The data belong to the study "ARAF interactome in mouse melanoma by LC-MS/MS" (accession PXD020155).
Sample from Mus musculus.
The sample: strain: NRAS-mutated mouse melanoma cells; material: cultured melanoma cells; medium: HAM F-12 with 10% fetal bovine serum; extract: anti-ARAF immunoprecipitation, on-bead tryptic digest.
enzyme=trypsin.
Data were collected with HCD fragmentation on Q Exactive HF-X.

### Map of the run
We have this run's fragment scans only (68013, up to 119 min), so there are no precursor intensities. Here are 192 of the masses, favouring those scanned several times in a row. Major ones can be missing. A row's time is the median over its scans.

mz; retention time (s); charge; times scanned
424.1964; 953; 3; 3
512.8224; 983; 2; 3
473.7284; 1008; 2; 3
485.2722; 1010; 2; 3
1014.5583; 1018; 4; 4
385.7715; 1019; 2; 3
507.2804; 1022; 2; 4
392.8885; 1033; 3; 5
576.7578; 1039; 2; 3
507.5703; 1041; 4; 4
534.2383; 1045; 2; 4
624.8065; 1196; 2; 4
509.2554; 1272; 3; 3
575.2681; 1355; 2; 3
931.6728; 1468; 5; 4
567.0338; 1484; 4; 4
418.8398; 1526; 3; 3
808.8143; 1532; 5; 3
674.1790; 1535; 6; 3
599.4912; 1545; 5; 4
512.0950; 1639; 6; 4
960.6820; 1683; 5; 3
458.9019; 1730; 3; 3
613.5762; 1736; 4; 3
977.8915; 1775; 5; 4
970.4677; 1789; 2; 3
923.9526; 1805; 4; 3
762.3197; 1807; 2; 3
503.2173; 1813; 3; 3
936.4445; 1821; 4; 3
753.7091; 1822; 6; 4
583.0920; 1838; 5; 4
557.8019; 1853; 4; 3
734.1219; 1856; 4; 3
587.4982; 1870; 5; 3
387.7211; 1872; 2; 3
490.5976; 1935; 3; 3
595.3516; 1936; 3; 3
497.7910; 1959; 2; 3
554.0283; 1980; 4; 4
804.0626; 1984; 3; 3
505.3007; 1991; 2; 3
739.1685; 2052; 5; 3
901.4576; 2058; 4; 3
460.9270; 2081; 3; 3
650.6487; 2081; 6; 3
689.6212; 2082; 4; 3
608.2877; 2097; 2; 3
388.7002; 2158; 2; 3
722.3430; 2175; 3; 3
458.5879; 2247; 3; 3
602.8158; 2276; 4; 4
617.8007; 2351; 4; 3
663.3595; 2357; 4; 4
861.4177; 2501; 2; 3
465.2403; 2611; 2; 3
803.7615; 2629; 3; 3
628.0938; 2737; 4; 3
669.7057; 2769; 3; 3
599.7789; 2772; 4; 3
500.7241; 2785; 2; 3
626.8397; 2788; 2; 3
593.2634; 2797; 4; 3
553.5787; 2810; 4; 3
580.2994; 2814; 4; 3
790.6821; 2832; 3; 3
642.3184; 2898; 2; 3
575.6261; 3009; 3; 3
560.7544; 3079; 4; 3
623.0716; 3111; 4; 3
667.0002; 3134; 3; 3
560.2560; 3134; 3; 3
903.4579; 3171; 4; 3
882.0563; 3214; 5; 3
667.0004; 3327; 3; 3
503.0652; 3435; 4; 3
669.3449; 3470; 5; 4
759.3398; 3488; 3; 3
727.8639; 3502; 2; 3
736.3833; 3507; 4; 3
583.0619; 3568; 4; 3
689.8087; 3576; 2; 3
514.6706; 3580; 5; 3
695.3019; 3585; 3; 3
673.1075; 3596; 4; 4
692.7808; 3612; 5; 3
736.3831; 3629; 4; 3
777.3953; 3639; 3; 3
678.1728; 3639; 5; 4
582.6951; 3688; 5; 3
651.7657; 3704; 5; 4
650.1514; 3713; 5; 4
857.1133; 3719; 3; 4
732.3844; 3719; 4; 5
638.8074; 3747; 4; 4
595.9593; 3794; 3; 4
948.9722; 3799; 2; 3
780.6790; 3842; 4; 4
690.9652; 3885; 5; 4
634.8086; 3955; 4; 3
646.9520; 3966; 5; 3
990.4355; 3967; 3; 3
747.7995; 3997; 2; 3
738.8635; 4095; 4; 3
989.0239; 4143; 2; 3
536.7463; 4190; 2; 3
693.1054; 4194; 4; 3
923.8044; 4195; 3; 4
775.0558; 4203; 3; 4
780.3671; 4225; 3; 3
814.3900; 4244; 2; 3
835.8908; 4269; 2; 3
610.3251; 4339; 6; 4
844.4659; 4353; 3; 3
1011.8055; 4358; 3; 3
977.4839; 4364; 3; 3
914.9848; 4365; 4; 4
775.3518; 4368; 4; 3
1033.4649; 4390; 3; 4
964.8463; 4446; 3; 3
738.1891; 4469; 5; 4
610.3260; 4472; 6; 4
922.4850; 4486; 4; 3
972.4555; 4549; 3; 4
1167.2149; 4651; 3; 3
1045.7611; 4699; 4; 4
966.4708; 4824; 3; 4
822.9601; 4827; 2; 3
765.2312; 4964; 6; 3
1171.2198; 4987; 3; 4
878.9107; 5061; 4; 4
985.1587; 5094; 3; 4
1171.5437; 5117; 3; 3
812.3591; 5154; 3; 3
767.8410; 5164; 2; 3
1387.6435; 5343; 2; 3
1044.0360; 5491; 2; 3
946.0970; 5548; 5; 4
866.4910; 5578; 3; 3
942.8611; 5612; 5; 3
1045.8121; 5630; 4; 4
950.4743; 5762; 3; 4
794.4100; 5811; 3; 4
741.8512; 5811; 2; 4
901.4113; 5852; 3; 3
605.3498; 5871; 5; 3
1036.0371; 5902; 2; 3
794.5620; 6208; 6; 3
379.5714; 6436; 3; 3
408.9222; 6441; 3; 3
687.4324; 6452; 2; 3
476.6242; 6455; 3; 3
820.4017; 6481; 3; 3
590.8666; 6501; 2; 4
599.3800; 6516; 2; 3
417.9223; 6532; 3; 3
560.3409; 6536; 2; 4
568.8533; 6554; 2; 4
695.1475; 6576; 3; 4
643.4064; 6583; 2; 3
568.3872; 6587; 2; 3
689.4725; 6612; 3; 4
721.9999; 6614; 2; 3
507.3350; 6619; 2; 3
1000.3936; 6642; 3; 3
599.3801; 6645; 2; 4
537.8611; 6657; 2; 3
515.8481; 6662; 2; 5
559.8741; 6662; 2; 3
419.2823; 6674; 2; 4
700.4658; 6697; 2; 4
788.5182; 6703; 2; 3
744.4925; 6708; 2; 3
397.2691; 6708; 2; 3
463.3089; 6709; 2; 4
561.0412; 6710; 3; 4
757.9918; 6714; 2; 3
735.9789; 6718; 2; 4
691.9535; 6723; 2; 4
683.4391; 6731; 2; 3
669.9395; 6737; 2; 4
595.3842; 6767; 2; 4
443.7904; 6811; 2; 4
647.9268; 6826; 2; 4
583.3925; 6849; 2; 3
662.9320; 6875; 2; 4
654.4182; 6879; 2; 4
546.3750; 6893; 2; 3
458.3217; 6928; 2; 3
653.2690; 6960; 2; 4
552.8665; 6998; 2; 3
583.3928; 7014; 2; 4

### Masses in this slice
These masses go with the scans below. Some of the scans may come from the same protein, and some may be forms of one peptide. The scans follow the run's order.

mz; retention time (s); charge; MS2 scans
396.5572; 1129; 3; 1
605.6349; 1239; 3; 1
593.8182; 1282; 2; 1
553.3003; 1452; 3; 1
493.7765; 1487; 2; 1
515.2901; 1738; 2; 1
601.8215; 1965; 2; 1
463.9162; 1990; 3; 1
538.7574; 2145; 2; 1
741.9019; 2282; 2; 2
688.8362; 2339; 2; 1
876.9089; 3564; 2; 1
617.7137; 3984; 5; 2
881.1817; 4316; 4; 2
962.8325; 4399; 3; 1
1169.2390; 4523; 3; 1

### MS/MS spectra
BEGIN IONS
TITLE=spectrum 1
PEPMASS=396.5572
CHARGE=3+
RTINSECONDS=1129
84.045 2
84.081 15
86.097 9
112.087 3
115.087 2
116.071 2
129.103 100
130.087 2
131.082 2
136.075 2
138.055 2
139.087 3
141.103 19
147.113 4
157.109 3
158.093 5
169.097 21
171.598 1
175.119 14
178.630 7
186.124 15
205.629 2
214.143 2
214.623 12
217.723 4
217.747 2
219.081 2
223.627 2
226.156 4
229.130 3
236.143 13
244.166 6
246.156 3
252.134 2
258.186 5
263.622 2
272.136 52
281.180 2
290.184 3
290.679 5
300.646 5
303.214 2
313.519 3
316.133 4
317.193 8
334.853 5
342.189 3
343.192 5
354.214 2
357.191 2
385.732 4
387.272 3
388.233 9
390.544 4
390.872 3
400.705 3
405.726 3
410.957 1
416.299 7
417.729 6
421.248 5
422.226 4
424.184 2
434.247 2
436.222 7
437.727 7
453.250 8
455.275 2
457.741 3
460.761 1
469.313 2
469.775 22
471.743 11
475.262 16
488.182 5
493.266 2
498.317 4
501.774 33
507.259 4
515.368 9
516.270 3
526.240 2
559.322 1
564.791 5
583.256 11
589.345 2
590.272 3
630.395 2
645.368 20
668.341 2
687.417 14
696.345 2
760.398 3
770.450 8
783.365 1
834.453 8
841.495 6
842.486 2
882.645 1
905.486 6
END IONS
Fragment annotation: 147.113 y(1)+, 303.214 y(2)+, 416.299 y(3)+, 515.368 y(4)+, 258.186 y(4)++, 630.395 y(5)+, 687.417 y(6)+, 834.453 y(7)+, 417.729 y(7)++, 905.486 y(8)+, 453.250 y(8)++, 501.774 y(9)++, 334.853 y(9)+++, 186.124 b(2)+, 354.214 b(4)+, 129.103 y(1)-H2O+, 130.087 y(1)-NH3+, 770.450 y(7)-CH4SO+, 385.732 y(7)-CH4SO++, 841.495 y(8)-CH4SO+, 421.248 y(8)-CH4SO++, 469.775 y(9)-CH4SO++, 493.266 y(9)-NH3++, 169.097 b(2)-NH3+, 316.133 PAM(+15.99) internal, 488.182 PAM(+15.99)GD internal, 84.081 imm K-NH3, 86.097 imm L/I, 112.087 imm R-NH3
Likeliest peptide: GKPAM(+15.99)GDVLRK (very strong, 99%)
From: FMR1-interacting protein NUFIP2 (Nufip2, Q5F2E7)
Probable co-eluting peptide: RRDDGLSAAAR/3 at m/z 396.55, with 175.119 y(1)+, 246.156 y(2)+, 317.193 y(3)+, 388.233 y(4)+, 475.262 y(5)+, 645.368 y(7)+, 760.398 y(8)+

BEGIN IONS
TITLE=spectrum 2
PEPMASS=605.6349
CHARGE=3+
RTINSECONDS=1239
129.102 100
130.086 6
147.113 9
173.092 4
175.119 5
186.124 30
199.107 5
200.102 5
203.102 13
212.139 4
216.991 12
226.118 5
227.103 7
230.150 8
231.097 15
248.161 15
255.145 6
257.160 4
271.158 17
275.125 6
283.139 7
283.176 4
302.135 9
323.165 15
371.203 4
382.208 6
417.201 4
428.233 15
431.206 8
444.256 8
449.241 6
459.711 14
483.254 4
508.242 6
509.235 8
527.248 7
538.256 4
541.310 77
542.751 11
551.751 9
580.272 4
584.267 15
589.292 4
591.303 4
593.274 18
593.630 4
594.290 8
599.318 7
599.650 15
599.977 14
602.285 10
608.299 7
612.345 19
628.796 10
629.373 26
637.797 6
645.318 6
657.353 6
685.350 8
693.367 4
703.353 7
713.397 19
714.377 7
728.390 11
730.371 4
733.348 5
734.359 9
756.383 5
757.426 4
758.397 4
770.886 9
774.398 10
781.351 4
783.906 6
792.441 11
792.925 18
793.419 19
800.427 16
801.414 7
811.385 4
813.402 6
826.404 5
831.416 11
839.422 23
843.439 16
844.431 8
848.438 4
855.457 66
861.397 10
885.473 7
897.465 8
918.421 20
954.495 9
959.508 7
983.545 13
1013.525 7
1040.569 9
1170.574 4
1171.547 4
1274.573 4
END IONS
Fragment annotation: 175.119 y(1)+, 897.465 y(9)+, 449.241 y(9)++, 954.495 y(10)+, 685.350 y(14)++, 861.397 b(9)+, 918.421 b(10)+, 255.145 y(2)-NH3+, 226.118 b(3)-H2O+, 129.102 a(2)+
Likeliest peptide: VGSTTNEATGEAGAISPPR (weak, 60%)
From: Protein Wnt-9a (Wnt9a, Q8R5M2), if the peptide is right

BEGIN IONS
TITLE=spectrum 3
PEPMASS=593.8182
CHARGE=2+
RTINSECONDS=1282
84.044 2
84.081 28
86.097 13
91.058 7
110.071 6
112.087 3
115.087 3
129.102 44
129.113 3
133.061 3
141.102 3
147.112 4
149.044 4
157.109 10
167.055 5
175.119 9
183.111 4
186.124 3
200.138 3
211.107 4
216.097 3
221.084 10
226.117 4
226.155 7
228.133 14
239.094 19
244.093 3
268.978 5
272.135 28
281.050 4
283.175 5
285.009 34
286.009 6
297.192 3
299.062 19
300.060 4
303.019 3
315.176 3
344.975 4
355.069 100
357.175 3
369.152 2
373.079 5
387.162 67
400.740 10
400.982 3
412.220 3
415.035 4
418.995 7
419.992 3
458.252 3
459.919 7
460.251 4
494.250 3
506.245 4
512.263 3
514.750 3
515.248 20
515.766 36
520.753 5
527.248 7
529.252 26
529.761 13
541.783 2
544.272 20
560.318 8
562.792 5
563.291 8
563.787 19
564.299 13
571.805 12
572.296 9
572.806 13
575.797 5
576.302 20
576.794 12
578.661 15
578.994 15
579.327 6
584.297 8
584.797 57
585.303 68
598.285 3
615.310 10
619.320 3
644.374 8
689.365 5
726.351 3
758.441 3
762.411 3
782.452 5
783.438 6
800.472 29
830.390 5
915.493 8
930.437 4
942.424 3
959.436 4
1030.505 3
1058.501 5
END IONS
Fragment annotation: 175.119 y(1)+, 800.472 y(7)+, 400.740 y(7)++, 915.493 y(8)+, 458.252 y(8)++, 515.766 y(9)++, 272.135 b(2)+, 387.162 b(3)+, 157.109 y(1)-H2O+, 369.152 b(3)-H2O+, 129.113 a(1)+, 585.303 p-NH3++, 315.176 ASR internal, 86.097 imm L/I, 112.087 imm R-NH3
Likeliest peptide: RDDPASRLTR (strong, 85%)
From: KH domain-containing, RNA-binding, signal transduction-associated protein 1 (Khdrbs1, Q60749)

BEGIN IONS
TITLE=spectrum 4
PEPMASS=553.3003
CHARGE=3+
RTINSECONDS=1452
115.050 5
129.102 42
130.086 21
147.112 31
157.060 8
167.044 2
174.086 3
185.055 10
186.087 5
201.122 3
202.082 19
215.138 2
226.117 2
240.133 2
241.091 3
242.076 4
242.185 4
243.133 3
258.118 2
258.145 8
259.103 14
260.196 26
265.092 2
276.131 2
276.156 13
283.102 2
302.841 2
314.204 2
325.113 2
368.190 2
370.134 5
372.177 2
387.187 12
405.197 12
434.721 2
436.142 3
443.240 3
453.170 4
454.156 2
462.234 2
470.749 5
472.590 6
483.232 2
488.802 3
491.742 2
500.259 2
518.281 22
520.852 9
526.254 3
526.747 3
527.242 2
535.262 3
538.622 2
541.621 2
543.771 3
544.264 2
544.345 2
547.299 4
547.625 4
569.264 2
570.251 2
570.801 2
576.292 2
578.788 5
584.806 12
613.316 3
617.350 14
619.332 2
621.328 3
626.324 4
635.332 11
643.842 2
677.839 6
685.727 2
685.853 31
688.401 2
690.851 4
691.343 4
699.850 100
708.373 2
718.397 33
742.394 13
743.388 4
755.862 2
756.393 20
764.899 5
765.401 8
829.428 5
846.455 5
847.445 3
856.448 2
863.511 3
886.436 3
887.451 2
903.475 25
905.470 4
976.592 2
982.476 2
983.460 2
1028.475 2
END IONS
Fragment annotation: 147.112 y(1)+, 260.196 y(2)+, 619.332 y(5)+, 718.397 y(6)+, 847.445 y(7)+, 708.373 y(11)++, 472.590 y(11)+++, 243.133 b(2)+, 470.749 b(7)++, 584.806 b(9)++, 635.332 b(10)++, 699.850 b(11)++, 756.393 b(12)++, 129.102 y(1)-H2O+, 130.086 y(1)-NH3+, 242.185 y(2)-H2O+, 829.428 y(7)-H2O+, 543.771 y(9)-NH3++, 621.328 y(10)-H2O++, 462.234 b(7)-NH3++, 576.292 b(9)-NH3++, 626.324 b(10)-H2O++, 690.851 b(11)-H2O++, 691.343 b(11)-NH3++, 215.138 a(2)+, 547.299 p-H2O+++, 547.625 p-NH3+++
Likeliest peptide: IERRQQEVETELK (very strong, 99%)
From: U1 small nuclear ribonucleoprotein 70 kDa (Snrnp70, Q62376)
Probable co-eluting peptide: SNGQTVIEEK/2 at m/z 552.78, with 202.082 b(2)+, 259.103 b(3)+, 276.156 y(2)+, 405.197 y(3)+, 518.281 y(4)+, 617.350 y(5)+, 846.455 y(7)+, 903.475 y(8)+

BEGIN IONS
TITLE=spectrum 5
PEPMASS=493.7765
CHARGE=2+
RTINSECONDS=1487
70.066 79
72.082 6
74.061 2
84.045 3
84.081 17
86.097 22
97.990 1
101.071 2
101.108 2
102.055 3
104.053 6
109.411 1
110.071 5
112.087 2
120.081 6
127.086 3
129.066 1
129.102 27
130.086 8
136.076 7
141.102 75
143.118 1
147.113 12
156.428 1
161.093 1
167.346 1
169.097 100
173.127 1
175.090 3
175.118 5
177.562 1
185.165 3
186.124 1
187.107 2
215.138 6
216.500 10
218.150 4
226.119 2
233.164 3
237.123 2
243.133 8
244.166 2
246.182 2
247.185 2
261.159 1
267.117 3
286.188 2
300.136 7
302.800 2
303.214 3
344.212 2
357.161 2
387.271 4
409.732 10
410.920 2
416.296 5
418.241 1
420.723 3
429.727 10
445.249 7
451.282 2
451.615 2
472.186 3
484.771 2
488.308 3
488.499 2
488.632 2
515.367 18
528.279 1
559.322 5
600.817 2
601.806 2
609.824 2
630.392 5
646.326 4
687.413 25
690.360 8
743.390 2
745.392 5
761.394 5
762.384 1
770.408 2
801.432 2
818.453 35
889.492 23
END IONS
Compared with scan 1, the neutral mass is about 201.11 Da lighter. The peaks in common include scan 1's y(1)+, y(2)+, y(3)+, y(4)+, y(5)+ and y(6)+.
Fragment annotation: 147.113 y(1)+, 303.214 y(2)+, 416.296 y(3)+, 515.367 y(4)+, 630.392 y(5)+, 687.413 y(6)+, 344.212 y(6)++, 818.453 y(7)+, 409.732 y(7)++, 889.492 y(8)+, 445.249 y(8)++, 169.097 b(2)+, 300.136 b(3)+, 357.161 b(4)+, 472.186 b(5)+, 420.723 b(8)++, 129.102 y(1)-H2O+, 130.086 y(1)-NH3+, 286.188 y(2)-NH3+, 801.432 y(7)-NH3+, 141.102 a(2)+, 484.771 p-H2O++, 70.066 imm P, 72.082 imm V, 84.081 imm K-NH3, 86.097 imm L/I, 101.108 imm K, 104.053 imm M, 112.087 imm R-NH3
Likeliest peptide: PAMGDVLRK (very strong, 99%)
From: FMR1-interacting protein NUFIP2 (Nufip2, Q5F2E7)

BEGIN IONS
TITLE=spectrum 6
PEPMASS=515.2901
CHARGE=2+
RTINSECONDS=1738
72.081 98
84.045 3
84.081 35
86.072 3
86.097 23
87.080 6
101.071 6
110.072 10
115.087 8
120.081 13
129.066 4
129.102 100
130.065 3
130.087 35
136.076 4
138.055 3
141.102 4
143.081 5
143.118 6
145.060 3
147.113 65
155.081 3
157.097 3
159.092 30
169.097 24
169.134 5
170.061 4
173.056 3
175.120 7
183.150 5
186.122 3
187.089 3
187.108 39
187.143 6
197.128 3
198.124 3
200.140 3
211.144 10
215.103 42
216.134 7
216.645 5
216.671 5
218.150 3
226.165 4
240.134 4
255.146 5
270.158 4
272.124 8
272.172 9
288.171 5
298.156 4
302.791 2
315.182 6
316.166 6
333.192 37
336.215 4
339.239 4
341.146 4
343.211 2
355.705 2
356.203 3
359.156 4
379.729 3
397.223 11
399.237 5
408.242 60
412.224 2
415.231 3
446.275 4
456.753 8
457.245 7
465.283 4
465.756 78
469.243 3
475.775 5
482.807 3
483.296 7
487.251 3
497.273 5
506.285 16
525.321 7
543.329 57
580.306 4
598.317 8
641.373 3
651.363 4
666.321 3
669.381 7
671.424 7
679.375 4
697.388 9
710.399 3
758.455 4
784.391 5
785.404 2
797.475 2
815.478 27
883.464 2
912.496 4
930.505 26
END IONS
Fragment annotation: 147.113 y(1)+, 333.192 y(2)+, 446.275 y(3)+, 543.329 y(4)+, 272.172 y(4)++, 671.424 y(5)+, 336.215 y(5)++, 758.455 y(6)+, 379.729 y(6)++, 815.478 y(7)+, 408.242 y(7)++, 930.505 y(8)+, 465.756 y(8)++, 215.103 b(2)+, 272.124 b(3)+, 359.156 b(4)+, 487.251 b(5)+, 697.388 b(7)+, 883.464 b(8)+, 129.102 y(1)-H2O+, 130.087 y(1)-NH3+, 315.182 y(2)-H2O+, 316.166 y(2)-NH3+, 525.321 y(4)-H2O+, 399.237 y(7)-H2O++, 912.496 y(8)-H2O+, 456.753 y(8)-H2O++, 457.245 y(8)-NH3++, 341.146 b(4)-H2O+, 469.243 b(5)-H2O+, 679.375 b(7)-H2O+, 187.108 a(2)+, 506.285 p-H2O++, 145.060 GS internal, 173.056 DG internal, 183.150 PI-CO internal, 198.124 SK-H2O internal, 211.144 PI internal, 216.134 SK internal, 339.239 KPI internal, 397.223 PIW internal, 72.081 imm V, 84.081 imm K-NH3, 86.097 imm L/I, 159.092 imm W
Likeliest peptide: VDGSKPIWK (very strong, 99%)
From: FMR1-interacting protein NUFIP2 (Nufip2, Q5F2E7)

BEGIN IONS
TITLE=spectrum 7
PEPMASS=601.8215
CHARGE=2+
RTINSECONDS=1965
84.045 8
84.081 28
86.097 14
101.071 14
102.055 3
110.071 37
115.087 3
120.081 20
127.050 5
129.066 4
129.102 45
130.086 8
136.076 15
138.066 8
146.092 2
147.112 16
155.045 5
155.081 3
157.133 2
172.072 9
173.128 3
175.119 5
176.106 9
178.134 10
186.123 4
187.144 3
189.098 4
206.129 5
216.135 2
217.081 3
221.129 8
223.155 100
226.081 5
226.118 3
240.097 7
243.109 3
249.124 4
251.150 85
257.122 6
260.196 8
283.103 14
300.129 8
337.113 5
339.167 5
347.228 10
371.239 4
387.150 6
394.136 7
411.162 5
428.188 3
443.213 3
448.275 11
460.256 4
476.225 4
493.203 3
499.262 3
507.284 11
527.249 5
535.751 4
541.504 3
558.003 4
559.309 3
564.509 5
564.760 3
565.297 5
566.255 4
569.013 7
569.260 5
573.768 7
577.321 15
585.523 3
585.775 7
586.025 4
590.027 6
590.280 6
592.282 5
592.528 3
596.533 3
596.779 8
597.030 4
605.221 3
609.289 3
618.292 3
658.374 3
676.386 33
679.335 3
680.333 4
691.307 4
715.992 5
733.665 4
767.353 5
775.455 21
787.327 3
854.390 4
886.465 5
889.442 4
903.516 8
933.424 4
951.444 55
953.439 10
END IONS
Fragment annotation: 147.112 y(1)+, 260.196 y(2)+, 347.228 y(3)+, 448.275 y(4)+, 577.321 y(5)+, 676.386 y(6)+, 775.455 y(7)+, 903.516 y(8)+, 172.072 b(2)+, 300.129 b(3)+, 428.188 b(4)+, 129.102 y(1)-H2O+, 130.086 y(1)-NH3+, 559.309 y(5)-H2O+, 658.374 y(6)-H2O+, 507.284 y(9)-H2O++, 155.045 b(2)-NH3+, 283.103 b(3)-NH3+, 411.162 b(4)-NH3+, 84.045 imm E-H2O, 84.081 imm K-NH3, 86.097 imm L/I, 101.071 imm Q, 102.055 imm E
Likeliest peptide: GNQQVVETSLK (very strong, 99%)
From: FMR1-interacting protein NUFIP2 (Nufip2, Q5F2E7)

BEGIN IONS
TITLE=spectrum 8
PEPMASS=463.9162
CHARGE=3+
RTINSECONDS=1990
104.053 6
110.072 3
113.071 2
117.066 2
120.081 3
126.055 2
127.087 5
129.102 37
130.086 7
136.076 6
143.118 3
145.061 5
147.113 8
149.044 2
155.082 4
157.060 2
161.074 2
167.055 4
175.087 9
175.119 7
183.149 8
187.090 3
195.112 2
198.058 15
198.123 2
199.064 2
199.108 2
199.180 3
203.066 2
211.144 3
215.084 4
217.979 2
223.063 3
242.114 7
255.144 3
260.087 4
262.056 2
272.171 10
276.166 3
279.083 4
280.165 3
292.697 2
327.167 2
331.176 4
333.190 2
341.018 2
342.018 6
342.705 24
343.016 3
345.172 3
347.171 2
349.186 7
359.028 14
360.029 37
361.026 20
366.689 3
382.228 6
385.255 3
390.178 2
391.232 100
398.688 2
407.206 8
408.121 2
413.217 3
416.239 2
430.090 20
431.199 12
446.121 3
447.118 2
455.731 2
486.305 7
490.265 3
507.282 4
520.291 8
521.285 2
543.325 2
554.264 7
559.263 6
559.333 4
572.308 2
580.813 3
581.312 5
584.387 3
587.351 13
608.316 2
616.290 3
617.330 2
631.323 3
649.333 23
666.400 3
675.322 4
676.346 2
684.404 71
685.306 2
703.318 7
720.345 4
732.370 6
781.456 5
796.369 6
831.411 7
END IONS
Fragment annotation: 147.113 y(1)+, 349.186 y(2)+, 559.333 y(4)+, 280.165 y(4)++, 416.239 y(7)++, 345.172 b(3)+, 559.263 b(5)+, 616.290 b(6)+, 703.318 b(7)+, 831.411 b(8)+, 521.285 b(10)++, 129.102 y(1)-H2O+, 130.086 y(1)-NH3+, 331.176 y(2)-H2O+, 685.306 b(7)-H2O+, 407.206 b(8)-H2O++, 455.731 b(9)-H2O++, 161.074 a(2)+, 675.322 a(7)+, 104.053 imm M
Likeliest peptide: GMRVDGSKPIW(+15.99)K (weak, 40%)
From: FMR1-interacting protein NUFIP2 (Nufip2, Q5F2E7), if the peptide is right

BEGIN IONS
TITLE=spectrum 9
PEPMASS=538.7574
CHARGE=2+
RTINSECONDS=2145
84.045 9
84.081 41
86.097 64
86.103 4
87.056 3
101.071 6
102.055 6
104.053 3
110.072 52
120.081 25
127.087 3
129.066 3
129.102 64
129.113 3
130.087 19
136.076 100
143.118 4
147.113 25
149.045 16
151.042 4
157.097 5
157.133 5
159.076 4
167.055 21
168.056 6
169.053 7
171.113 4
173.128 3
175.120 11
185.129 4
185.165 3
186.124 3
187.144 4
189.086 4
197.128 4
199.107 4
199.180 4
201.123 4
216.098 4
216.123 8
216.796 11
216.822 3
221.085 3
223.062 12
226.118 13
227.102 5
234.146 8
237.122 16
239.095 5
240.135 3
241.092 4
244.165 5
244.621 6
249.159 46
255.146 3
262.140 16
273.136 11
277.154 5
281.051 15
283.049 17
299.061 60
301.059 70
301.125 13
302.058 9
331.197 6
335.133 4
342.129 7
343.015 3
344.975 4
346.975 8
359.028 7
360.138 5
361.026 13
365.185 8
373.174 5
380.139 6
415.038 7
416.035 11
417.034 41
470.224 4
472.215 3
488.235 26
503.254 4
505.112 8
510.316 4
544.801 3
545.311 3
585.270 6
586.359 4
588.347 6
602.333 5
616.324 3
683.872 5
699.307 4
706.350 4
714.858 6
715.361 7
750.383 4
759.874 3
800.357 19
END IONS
Fragment annotation: 147.113 y(1)+, 234.146 y(2)+, 365.185 y(3)+, 585.270 y(5)+, 699.307 y(6)+, 800.357 y(7)+, 277.154 b(2)+, 129.102 y(1)-H2O+, 130.087 y(1)-NH3+, 249.159 a(2)+, 335.133 NGY internal, 84.081 imm K-NH3, 86.097 imm L/I, 87.056 imm N, 104.053 imm M, 136.076 imm Y
Likeliest peptide: YITNGYMSK (moderate, 75%)
From: FMR1-interacting protein NUFIP2 (Nufip2, Q5F2E7), if the peptide is right

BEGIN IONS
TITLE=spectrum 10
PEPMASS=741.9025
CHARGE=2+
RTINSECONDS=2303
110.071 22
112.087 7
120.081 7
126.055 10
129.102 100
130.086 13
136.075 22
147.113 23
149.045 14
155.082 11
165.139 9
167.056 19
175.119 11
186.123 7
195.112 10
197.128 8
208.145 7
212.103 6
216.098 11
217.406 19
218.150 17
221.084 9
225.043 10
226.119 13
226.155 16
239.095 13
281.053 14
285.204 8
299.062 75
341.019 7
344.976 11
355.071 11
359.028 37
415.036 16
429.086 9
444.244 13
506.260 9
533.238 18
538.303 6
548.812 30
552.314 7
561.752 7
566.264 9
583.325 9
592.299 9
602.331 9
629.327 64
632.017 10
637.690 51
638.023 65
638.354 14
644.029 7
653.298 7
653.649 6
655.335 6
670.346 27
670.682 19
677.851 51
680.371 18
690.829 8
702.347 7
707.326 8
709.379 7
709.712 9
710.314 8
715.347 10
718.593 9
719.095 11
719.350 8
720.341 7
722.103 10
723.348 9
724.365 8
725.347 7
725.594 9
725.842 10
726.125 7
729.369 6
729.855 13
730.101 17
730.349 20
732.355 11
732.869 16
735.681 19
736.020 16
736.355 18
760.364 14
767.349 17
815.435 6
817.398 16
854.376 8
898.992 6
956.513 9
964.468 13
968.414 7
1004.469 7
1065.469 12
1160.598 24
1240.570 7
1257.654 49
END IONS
Fragment annotation: 147.113 y(1)+, 218.150 y(2)+, 506.260 y(5)+, 720.341 y(7)+, 817.398 y(8)+, 964.468 y(9)+, 1160.598 y(11)+, 1257.654 y(12)+, 629.327 y(12)++, 677.851 y(13)++, 226.155 b(2)+, 129.102 y(1)-H2O+, 130.086 y(1)-NH3+, 702.347 y(7)-H2O+, 208.145 b(2)-H2O+, 538.303 PPPVF internal, 120.081 imm F
Likeliest peptide: KPPPVFPVDNSSAK (very strong, 99%)
From: FMR1-interacting protein NUFIP2 (Nufip2, Q5F2E7)

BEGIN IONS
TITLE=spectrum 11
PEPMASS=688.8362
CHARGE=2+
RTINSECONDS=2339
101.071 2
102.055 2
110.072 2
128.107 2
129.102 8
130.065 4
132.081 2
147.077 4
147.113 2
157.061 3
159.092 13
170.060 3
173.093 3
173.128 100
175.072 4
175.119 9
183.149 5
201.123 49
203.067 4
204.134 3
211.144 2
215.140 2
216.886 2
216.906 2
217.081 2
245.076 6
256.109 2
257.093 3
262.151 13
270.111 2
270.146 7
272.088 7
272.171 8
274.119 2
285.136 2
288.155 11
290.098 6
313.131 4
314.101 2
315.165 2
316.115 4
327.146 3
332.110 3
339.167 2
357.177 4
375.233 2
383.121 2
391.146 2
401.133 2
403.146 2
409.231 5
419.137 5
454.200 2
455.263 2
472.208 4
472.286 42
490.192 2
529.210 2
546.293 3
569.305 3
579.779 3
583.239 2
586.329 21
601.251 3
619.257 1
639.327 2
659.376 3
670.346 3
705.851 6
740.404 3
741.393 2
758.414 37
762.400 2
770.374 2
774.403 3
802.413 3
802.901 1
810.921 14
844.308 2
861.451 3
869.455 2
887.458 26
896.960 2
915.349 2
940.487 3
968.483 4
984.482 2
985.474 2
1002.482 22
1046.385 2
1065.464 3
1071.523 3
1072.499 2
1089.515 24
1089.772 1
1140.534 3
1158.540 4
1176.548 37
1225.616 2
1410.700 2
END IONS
Fragment annotation: 175.119 y(1)+, 262.151 y(2)+, 375.233 y(3)+, 472.286 y(4)+, 586.329 y(5)+, 758.414 y(7)+, 887.458 y(8)+, 1002.482 y(9)+, 1089.515 y(10)+, 1176.548 y(11)+, 201.123 b(2)+, 288.155 b(3)+, 619.257 b(6)+, 455.263 y(4)-NH3+, 569.305 y(5)-NH3+, 670.346 y(6)-NH3+, 740.404 y(7)-H2O+, 741.393 y(7)-NH3+, 984.482 y(9)-H2O+, 1072.499 y(10)-NH3+, 1158.540 y(11)-H2O+, 270.146 b(3)-H2O+, 357.177 b(4)-H2O+, 472.208 b(5)-H2O+, 601.251 b(6)-H2O+, 173.128 a(2)+, 147.077 SS-CO internal, 157.061 SS-H2O internal, 173.093 AT internal, 175.072 SS internal, 183.149 PI-CO internal, 203.067 SD internal, 211.144 PI internal, 217.081 DE-CO internal, 245.076 DE internal, 272.088 SSD-H2O internal, 290.098 SSD internal, 314.101 SDE-H2O internal, 316.115 DEA internal, 332.110 SDE internal, 403.146 SDEA internal, 419.137 SSDE internal, 102.055 imm E
Likeliest peptide: SLSSDEATNPISR (very strong, 99%)
From: FMR1-interacting protein NUFIP2 (Nufip2, Q5F2E7)

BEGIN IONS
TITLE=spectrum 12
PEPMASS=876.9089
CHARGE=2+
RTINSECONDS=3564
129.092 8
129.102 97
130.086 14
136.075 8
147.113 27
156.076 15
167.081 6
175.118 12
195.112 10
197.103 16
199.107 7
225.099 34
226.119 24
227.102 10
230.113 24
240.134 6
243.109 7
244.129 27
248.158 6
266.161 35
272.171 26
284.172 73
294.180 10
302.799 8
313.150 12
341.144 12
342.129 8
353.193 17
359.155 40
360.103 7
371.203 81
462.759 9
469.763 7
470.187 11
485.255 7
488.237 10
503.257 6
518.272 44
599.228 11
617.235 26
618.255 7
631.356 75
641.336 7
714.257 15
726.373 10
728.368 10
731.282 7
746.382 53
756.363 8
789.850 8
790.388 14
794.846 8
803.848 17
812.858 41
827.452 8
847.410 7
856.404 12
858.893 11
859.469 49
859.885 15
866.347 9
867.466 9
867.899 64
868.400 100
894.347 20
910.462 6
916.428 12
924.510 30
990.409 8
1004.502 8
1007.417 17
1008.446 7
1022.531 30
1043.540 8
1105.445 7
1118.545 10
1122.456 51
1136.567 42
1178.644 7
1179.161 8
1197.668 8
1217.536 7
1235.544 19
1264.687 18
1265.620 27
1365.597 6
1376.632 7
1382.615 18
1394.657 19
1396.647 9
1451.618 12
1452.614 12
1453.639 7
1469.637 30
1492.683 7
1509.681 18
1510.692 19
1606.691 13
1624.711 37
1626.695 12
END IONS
Fragment annotation: 147.113 y(1)+, 284.172 y(2)+, 371.203 y(3)+, 518.272 y(4)+, 631.356 y(5)+, 746.382 y(6)+, 859.469 y(7)+, 1022.531 y(8)+, 1136.567 y(9)+, 1265.620 y(10)+, 1394.657 y(11)+, 1509.681 y(12)+, 1624.711 y(13)+, 812.858 y(13)++, 244.129 b(2)+, 359.155 b(3)+, 617.235 b(5)+, 731.282 b(6)+, 894.347 b(7)+, 1122.456 b(9)+, 1235.544 b(10)+, 1382.615 b(11)+, 1469.637 b(12)+, 1606.691 b(13)+, 803.848 b(13)++, 129.102 y(1)-H2O+, 130.086 y(1)-NH3+, 266.161 y(2)-H2O+, 353.193 y(3)-H2O+, 728.368 y(6)-H2O+, 503.257 y(8)-NH3++, 1376.632 y(11)-H2O+, 226.119 b(2)-H2O+, 227.102 b(2)-NH3+, 341.144 b(3)-H2O+, 342.129 b(3)-NH3+, 470.187 b(4)-H2O+, 599.228 b(5)-H2O+, 714.257 b(6)-NH3+, 990.409 b(8)-NH3+, 1217.536 b(10)-H2O+, 1365.597 b(11)-NH3+, 1451.618 b(12)-H2O+, 1452.614 b(12)-NH3+, 794.846 b(13)-H2O++, 866.347 a(7)+, 867.899 p-H2O++, 868.400 p-NH3++, 197.103 SH-CO internal, 225.099 SH internal, 360.103 DDE internal, 136.075 imm Y, 1510.692 y(12)+ iso1
Likeliest peptide: KDDEENYLDLFSHK (very strong, 99%)
From: KH domain-containing, RNA-binding, signal transduction-associated protein 1 (Khdrbs1, Q60749)

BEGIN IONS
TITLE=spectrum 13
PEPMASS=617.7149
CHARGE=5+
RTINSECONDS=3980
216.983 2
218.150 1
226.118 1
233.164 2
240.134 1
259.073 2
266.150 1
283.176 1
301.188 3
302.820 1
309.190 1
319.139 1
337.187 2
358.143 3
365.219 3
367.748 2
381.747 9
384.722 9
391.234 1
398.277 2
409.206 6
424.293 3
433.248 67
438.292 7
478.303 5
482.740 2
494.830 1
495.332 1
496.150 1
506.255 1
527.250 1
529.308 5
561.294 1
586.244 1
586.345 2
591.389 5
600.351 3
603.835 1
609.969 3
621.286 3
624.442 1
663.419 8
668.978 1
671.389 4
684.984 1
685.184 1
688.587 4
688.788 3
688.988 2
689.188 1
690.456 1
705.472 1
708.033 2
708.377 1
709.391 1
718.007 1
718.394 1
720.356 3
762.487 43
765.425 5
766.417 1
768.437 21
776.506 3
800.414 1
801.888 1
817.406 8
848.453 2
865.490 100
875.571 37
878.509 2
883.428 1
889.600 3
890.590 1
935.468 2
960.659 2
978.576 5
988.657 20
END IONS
Compared with scan 10, the neutral mass is about 1601.75 Da heavier. Shared peaks include that scan's y(2)+, y(5)+, y(7)+ and y(8)+.
Fragment annotation: 218.150 y(2)+, 506.255 y(5)+, 621.286 y(6)+, 720.356 y(7)+, 817.406 y(8)+, 409.206 y(8)++, 482.740 y(9)++, 801.888 b(15)++, 609.969 b(17)+++
Likeliest peptide: HASAAASKEDSWTLFKPPPVFPVDNSSAK (strong, 90%)
From: FMR1-interacting protein NUFIP2 (Nufip2, Q5F2E7)

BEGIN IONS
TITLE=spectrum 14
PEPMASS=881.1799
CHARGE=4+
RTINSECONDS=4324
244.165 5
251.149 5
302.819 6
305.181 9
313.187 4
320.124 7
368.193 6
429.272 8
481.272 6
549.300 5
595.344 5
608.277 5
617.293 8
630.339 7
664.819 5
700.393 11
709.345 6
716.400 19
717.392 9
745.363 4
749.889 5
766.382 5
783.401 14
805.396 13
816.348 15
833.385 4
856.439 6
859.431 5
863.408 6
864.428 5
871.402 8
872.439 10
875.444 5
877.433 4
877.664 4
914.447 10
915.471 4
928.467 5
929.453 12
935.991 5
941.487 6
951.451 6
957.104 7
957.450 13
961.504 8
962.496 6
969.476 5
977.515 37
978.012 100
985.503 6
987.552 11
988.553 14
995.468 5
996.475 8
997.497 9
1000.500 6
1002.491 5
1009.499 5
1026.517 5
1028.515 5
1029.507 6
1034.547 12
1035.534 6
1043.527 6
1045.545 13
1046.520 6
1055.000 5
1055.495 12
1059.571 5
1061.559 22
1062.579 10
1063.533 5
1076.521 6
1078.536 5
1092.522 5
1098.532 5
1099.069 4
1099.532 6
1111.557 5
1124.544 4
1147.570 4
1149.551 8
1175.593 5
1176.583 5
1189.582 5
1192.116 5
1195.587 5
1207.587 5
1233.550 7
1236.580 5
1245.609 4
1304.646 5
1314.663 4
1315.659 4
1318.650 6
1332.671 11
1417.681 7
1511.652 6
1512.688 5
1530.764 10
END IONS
Fragment annotation: 816.348 y(7)+, 929.453 y(8)+, 1092.522 y(9)+, 1236.580 y(11)+, 1511.652 y(14)+, 996.475 y(19)++, 1195.587 y(23)++, 1233.550 b(12)+, 617.293 b(12)++, 1417.681 b(14)+, 709.345 b(14)++, 1530.764 b(15)+, 608.277 b(12)-H2O++, 664.819 b(13)-H2O++, 805.396 b(16)-H2O++, 997.497 b(20)-NH3++
Likeliest peptide: SGETQAVDKTDTIAIPNGVITSSSGYITNGYM(+15.99)SK (strong, 90%)
From: FMR1-interacting protein NUFIP2 (Nufip2, Q5F2E7)

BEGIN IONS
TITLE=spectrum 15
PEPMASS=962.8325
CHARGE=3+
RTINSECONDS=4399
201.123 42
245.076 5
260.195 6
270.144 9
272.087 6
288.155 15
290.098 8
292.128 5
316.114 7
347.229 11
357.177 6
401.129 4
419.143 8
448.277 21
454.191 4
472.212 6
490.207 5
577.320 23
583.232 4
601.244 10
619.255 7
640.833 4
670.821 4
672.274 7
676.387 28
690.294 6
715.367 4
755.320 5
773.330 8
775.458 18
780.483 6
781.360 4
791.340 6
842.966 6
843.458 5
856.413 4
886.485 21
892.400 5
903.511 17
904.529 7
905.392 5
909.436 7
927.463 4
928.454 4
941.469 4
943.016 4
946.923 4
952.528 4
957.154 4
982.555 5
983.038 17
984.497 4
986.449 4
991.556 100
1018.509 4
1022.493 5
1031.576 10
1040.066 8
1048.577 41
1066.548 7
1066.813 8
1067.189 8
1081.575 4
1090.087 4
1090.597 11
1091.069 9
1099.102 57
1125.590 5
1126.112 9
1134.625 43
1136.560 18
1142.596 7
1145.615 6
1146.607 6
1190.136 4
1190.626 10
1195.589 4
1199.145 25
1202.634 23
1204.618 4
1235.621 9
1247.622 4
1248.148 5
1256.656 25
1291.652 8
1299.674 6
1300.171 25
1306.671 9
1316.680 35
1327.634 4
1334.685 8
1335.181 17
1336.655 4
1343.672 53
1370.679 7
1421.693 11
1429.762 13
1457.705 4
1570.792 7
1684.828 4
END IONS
Against scan 11, the neutral mass is about 1509.82 Da heavier. The peaks in common include scan 11's b(2)+, b(3)+ and b(6)+.
Fragment annotation: 260.195 y(2)+, 347.229 y(3)+, 448.277 y(4)+, 577.320 y(5)+, 676.387 y(6)+, 775.458 y(7)+, 903.511 y(8)+, 1031.576 y(9)+, 1145.615 y(10)+, 1202.634 y(11)+, 1316.680 y(12)+, 1429.762 y(13)+, 842.966 y(15)++, 886.485 y(16)++, 943.016 y(17)++, 991.556 y(18)++, 1048.577 y(19)++, 1099.102 y(20)++, 1134.625 y(21)++, 1199.145 y(22)++, 1256.656 y(23)++, 1300.171 y(24)++, 1343.672 y(25)++, 201.123 b(2)+, 288.155 b(3)+, 490.207 b(5)+, 619.255 b(6)+, 690.294 b(7)+, 791.340 b(8)+, 905.392 b(9)+, 1457.705 b(14)+, 1570.792 b(15)+, 1684.828 b(16)+, 928.454 b(18)++, 1370.679 b(26)++, 1299.674 y(12)-NH3+, 982.555 y(18)-H2O++, 983.038 y(18)-NH3++, 1040.066 y(19)-NH3++, 1090.087 y(20)-H2O++, 1090.597 y(20)-NH3++, 1126.112 y(21)-NH3++, 1190.136 y(22)-H2O++, 1190.626 y(22)-NH3++, 1248.148 y(23)-NH3++, 1291.652 y(24)-NH3++, 1334.685 y(25)-H2O++, 1335.181 y(25)-NH3++, 270.144 b(3)-H2O+, 357.177 b(4)-H2O+, 472.212 b(5)-H2O+, 601.244 b(6)-H2O+, 672.274 b(7)-H2O+, 773.330 b(8)-H2O+, 670.821 b(13)-H2O++, 957.154 p-NH3+++, 245.076 DE internal, 272.087 SSD-H2O internal, 290.098 SSD internal, 316.114 DEA internal, 419.143 SSDE internal
Likeliest peptide: SLSSDEATNPISRVLNGNQQVVETSLK (very strong, 99%)
From: FMR1-interacting protein NUFIP2 (Nufip2, Q5F2E7)

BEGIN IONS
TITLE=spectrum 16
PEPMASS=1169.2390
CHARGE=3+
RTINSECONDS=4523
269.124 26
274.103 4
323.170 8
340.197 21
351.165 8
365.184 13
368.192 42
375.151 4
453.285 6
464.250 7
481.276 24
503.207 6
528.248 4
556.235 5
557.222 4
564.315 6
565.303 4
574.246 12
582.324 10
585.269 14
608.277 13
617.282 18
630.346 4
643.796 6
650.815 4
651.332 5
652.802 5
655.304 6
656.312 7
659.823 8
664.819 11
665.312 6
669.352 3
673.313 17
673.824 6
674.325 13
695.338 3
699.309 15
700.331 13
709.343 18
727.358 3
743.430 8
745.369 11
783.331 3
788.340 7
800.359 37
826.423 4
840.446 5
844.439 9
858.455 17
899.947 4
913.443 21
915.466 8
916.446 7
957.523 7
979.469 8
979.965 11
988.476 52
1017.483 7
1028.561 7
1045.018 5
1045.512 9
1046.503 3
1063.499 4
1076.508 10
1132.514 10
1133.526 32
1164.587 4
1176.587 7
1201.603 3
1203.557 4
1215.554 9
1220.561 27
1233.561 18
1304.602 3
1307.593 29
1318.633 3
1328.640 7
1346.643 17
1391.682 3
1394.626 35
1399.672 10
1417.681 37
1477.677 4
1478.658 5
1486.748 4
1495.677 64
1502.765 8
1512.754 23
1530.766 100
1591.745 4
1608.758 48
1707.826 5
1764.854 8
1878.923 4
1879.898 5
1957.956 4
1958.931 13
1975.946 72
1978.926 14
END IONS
Against scan 14, this peptide measures about 16.00 Da lighter. Recurring here: that scan's b(12)+, b(12)++, b(14)+, b(14)++ and b(15)+. Moved by the same mass: scan 14's y(7)+ to 800.359, y(8)+ to 913.443, y(9)+ to 1076.508, y(11)+ to 1220.561, y(14)+ to 1495.677.
Fragment annotation: 365.184 y(3)+, 528.248 y(4)+, 585.269 y(5)+, 699.309 y(6)+, 800.359 y(7)+, 913.443 y(8)+, 1076.508 y(9)+, 1133.526 y(10)+, 1220.561 y(11)+, 1307.593 y(12)+, 1394.626 y(13)+, 1495.677 y(14)+, 1608.758 y(15)+, 1707.826 y(16)+, 1764.854 y(17)+, 1975.946 y(19)+, 988.476 y(19)++, 1045.018 y(20)++, 274.103 b(3)+, 375.151 b(4)+, 503.207 b(5)+, 574.246 b(6)+, 673.313 b(7)+, 788.340 b(8)+, 916.446 b(9)+, 1017.483 b(10)+, 1132.514 b(11)+, 1233.561 b(12)+, 617.282 b(12)++, 1346.643 b(13)+, 673.824 b(13)++, 1417.681 b(14)+, 709.343 b(14)++, 1530.766 b(15)+, 899.947 b(18)++, 783.331 y(7)-NH3+, 1477.677 y(14)-H2O+, 1478.658 y(14)-NH3+, 1591.745 y(15)-NH3+, 1958.931 y(19)-NH3+, 979.469 y(19)-H2O++, 979.965 y(19)-NH3++, 556.235 b(6)-H2O+, 557.222 b(6)-NH3+, 655.304 b(7)-H2O+, 1215.554 b(12)-H2O+, 608.277 b(12)-H2O++, 1328.640 b(13)-H2O+, 664.819 b(13)-H2O++, 665.312 b(13)-NH3++, 1399.672 b(14)-H2O+, 700.331 b(14)-H2O++, 1512.754 b(15)-H2O+, 1502.765 a(15)+, 269.124 PNG internal, 368.192 PNGV internal, 481.276 PNGVI internal, 582.324 PNGVIT internal, 1045.512 y(20)++ iso1
Likeliest peptide: SGETQAVDKTDTIAIPNGVITSSSGYITNGYMSK (very strong, 99%)
From: FMR1-interacting protein NUFIP2 (Nufip2, Q5F2E7)

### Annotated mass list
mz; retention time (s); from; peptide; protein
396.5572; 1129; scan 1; GKPAM(+15.99)GDVLRK; Nufip2
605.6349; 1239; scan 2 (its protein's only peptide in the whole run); VGSTTNEATGEAGAISPPR (uncertain); Wnt9a, if the peptide is right (rests on one peptide)
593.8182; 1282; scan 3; RDDPASRLTR; Khdrbs1
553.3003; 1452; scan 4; IERRQQEVETELK; Snrnp70
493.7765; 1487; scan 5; PAMGDVLRK; Nufip2
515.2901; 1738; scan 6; VDGSKPIWK; Nufip2
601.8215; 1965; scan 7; GNQQVVETSLK; Nufip2
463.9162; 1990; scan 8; GMRVDGSKPIW(+15.99)K (only a guess); Nufip2, if the peptide is right
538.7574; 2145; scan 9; YITNGYMSK (uncertain); Nufip2, if the peptide is right
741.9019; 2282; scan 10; KPPPVFPVDNSSAK; Nufip2
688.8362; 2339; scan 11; SLSSDEATNPISR; Nufip2
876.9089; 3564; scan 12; KDDEENYLDLFSHK; Khdrbs1
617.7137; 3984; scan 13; HASAAASKEDSWTLFKPPPVFPVDNSSAK; Nufip2
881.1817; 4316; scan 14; SGETQAVDKTDTIAIPNGVITSSSGYITNGYM(+15.99)SK; Nufip2
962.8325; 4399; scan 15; SLSSDEATNPISRVLNGNQQVVETSLK; Nufip2
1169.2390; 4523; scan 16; SGETQAVDKTDTIAIPNGVITSSSGYITNGYMSK; Nufip2

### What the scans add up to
- Scans 1, 5, 6, 7, 10, 11, 13, 14, 15 and 16: 9 peptides of FMR1-interacting protein NUFIP2 (Nufip2, Q5F2E7). These scans cover residues 111-137, 173-206, 273-281, 292-302 and 323-351 of its 692 residues. Scans 8 and 9 may belong here too.
- Scans 3 and 12: 2 peptides of KH domain-containing, RNA-binding, signal transduction-associated protein 1 (Khdrbs1, Q60749). These scans cover residues 4-13 and 139-152 of its 443 residues.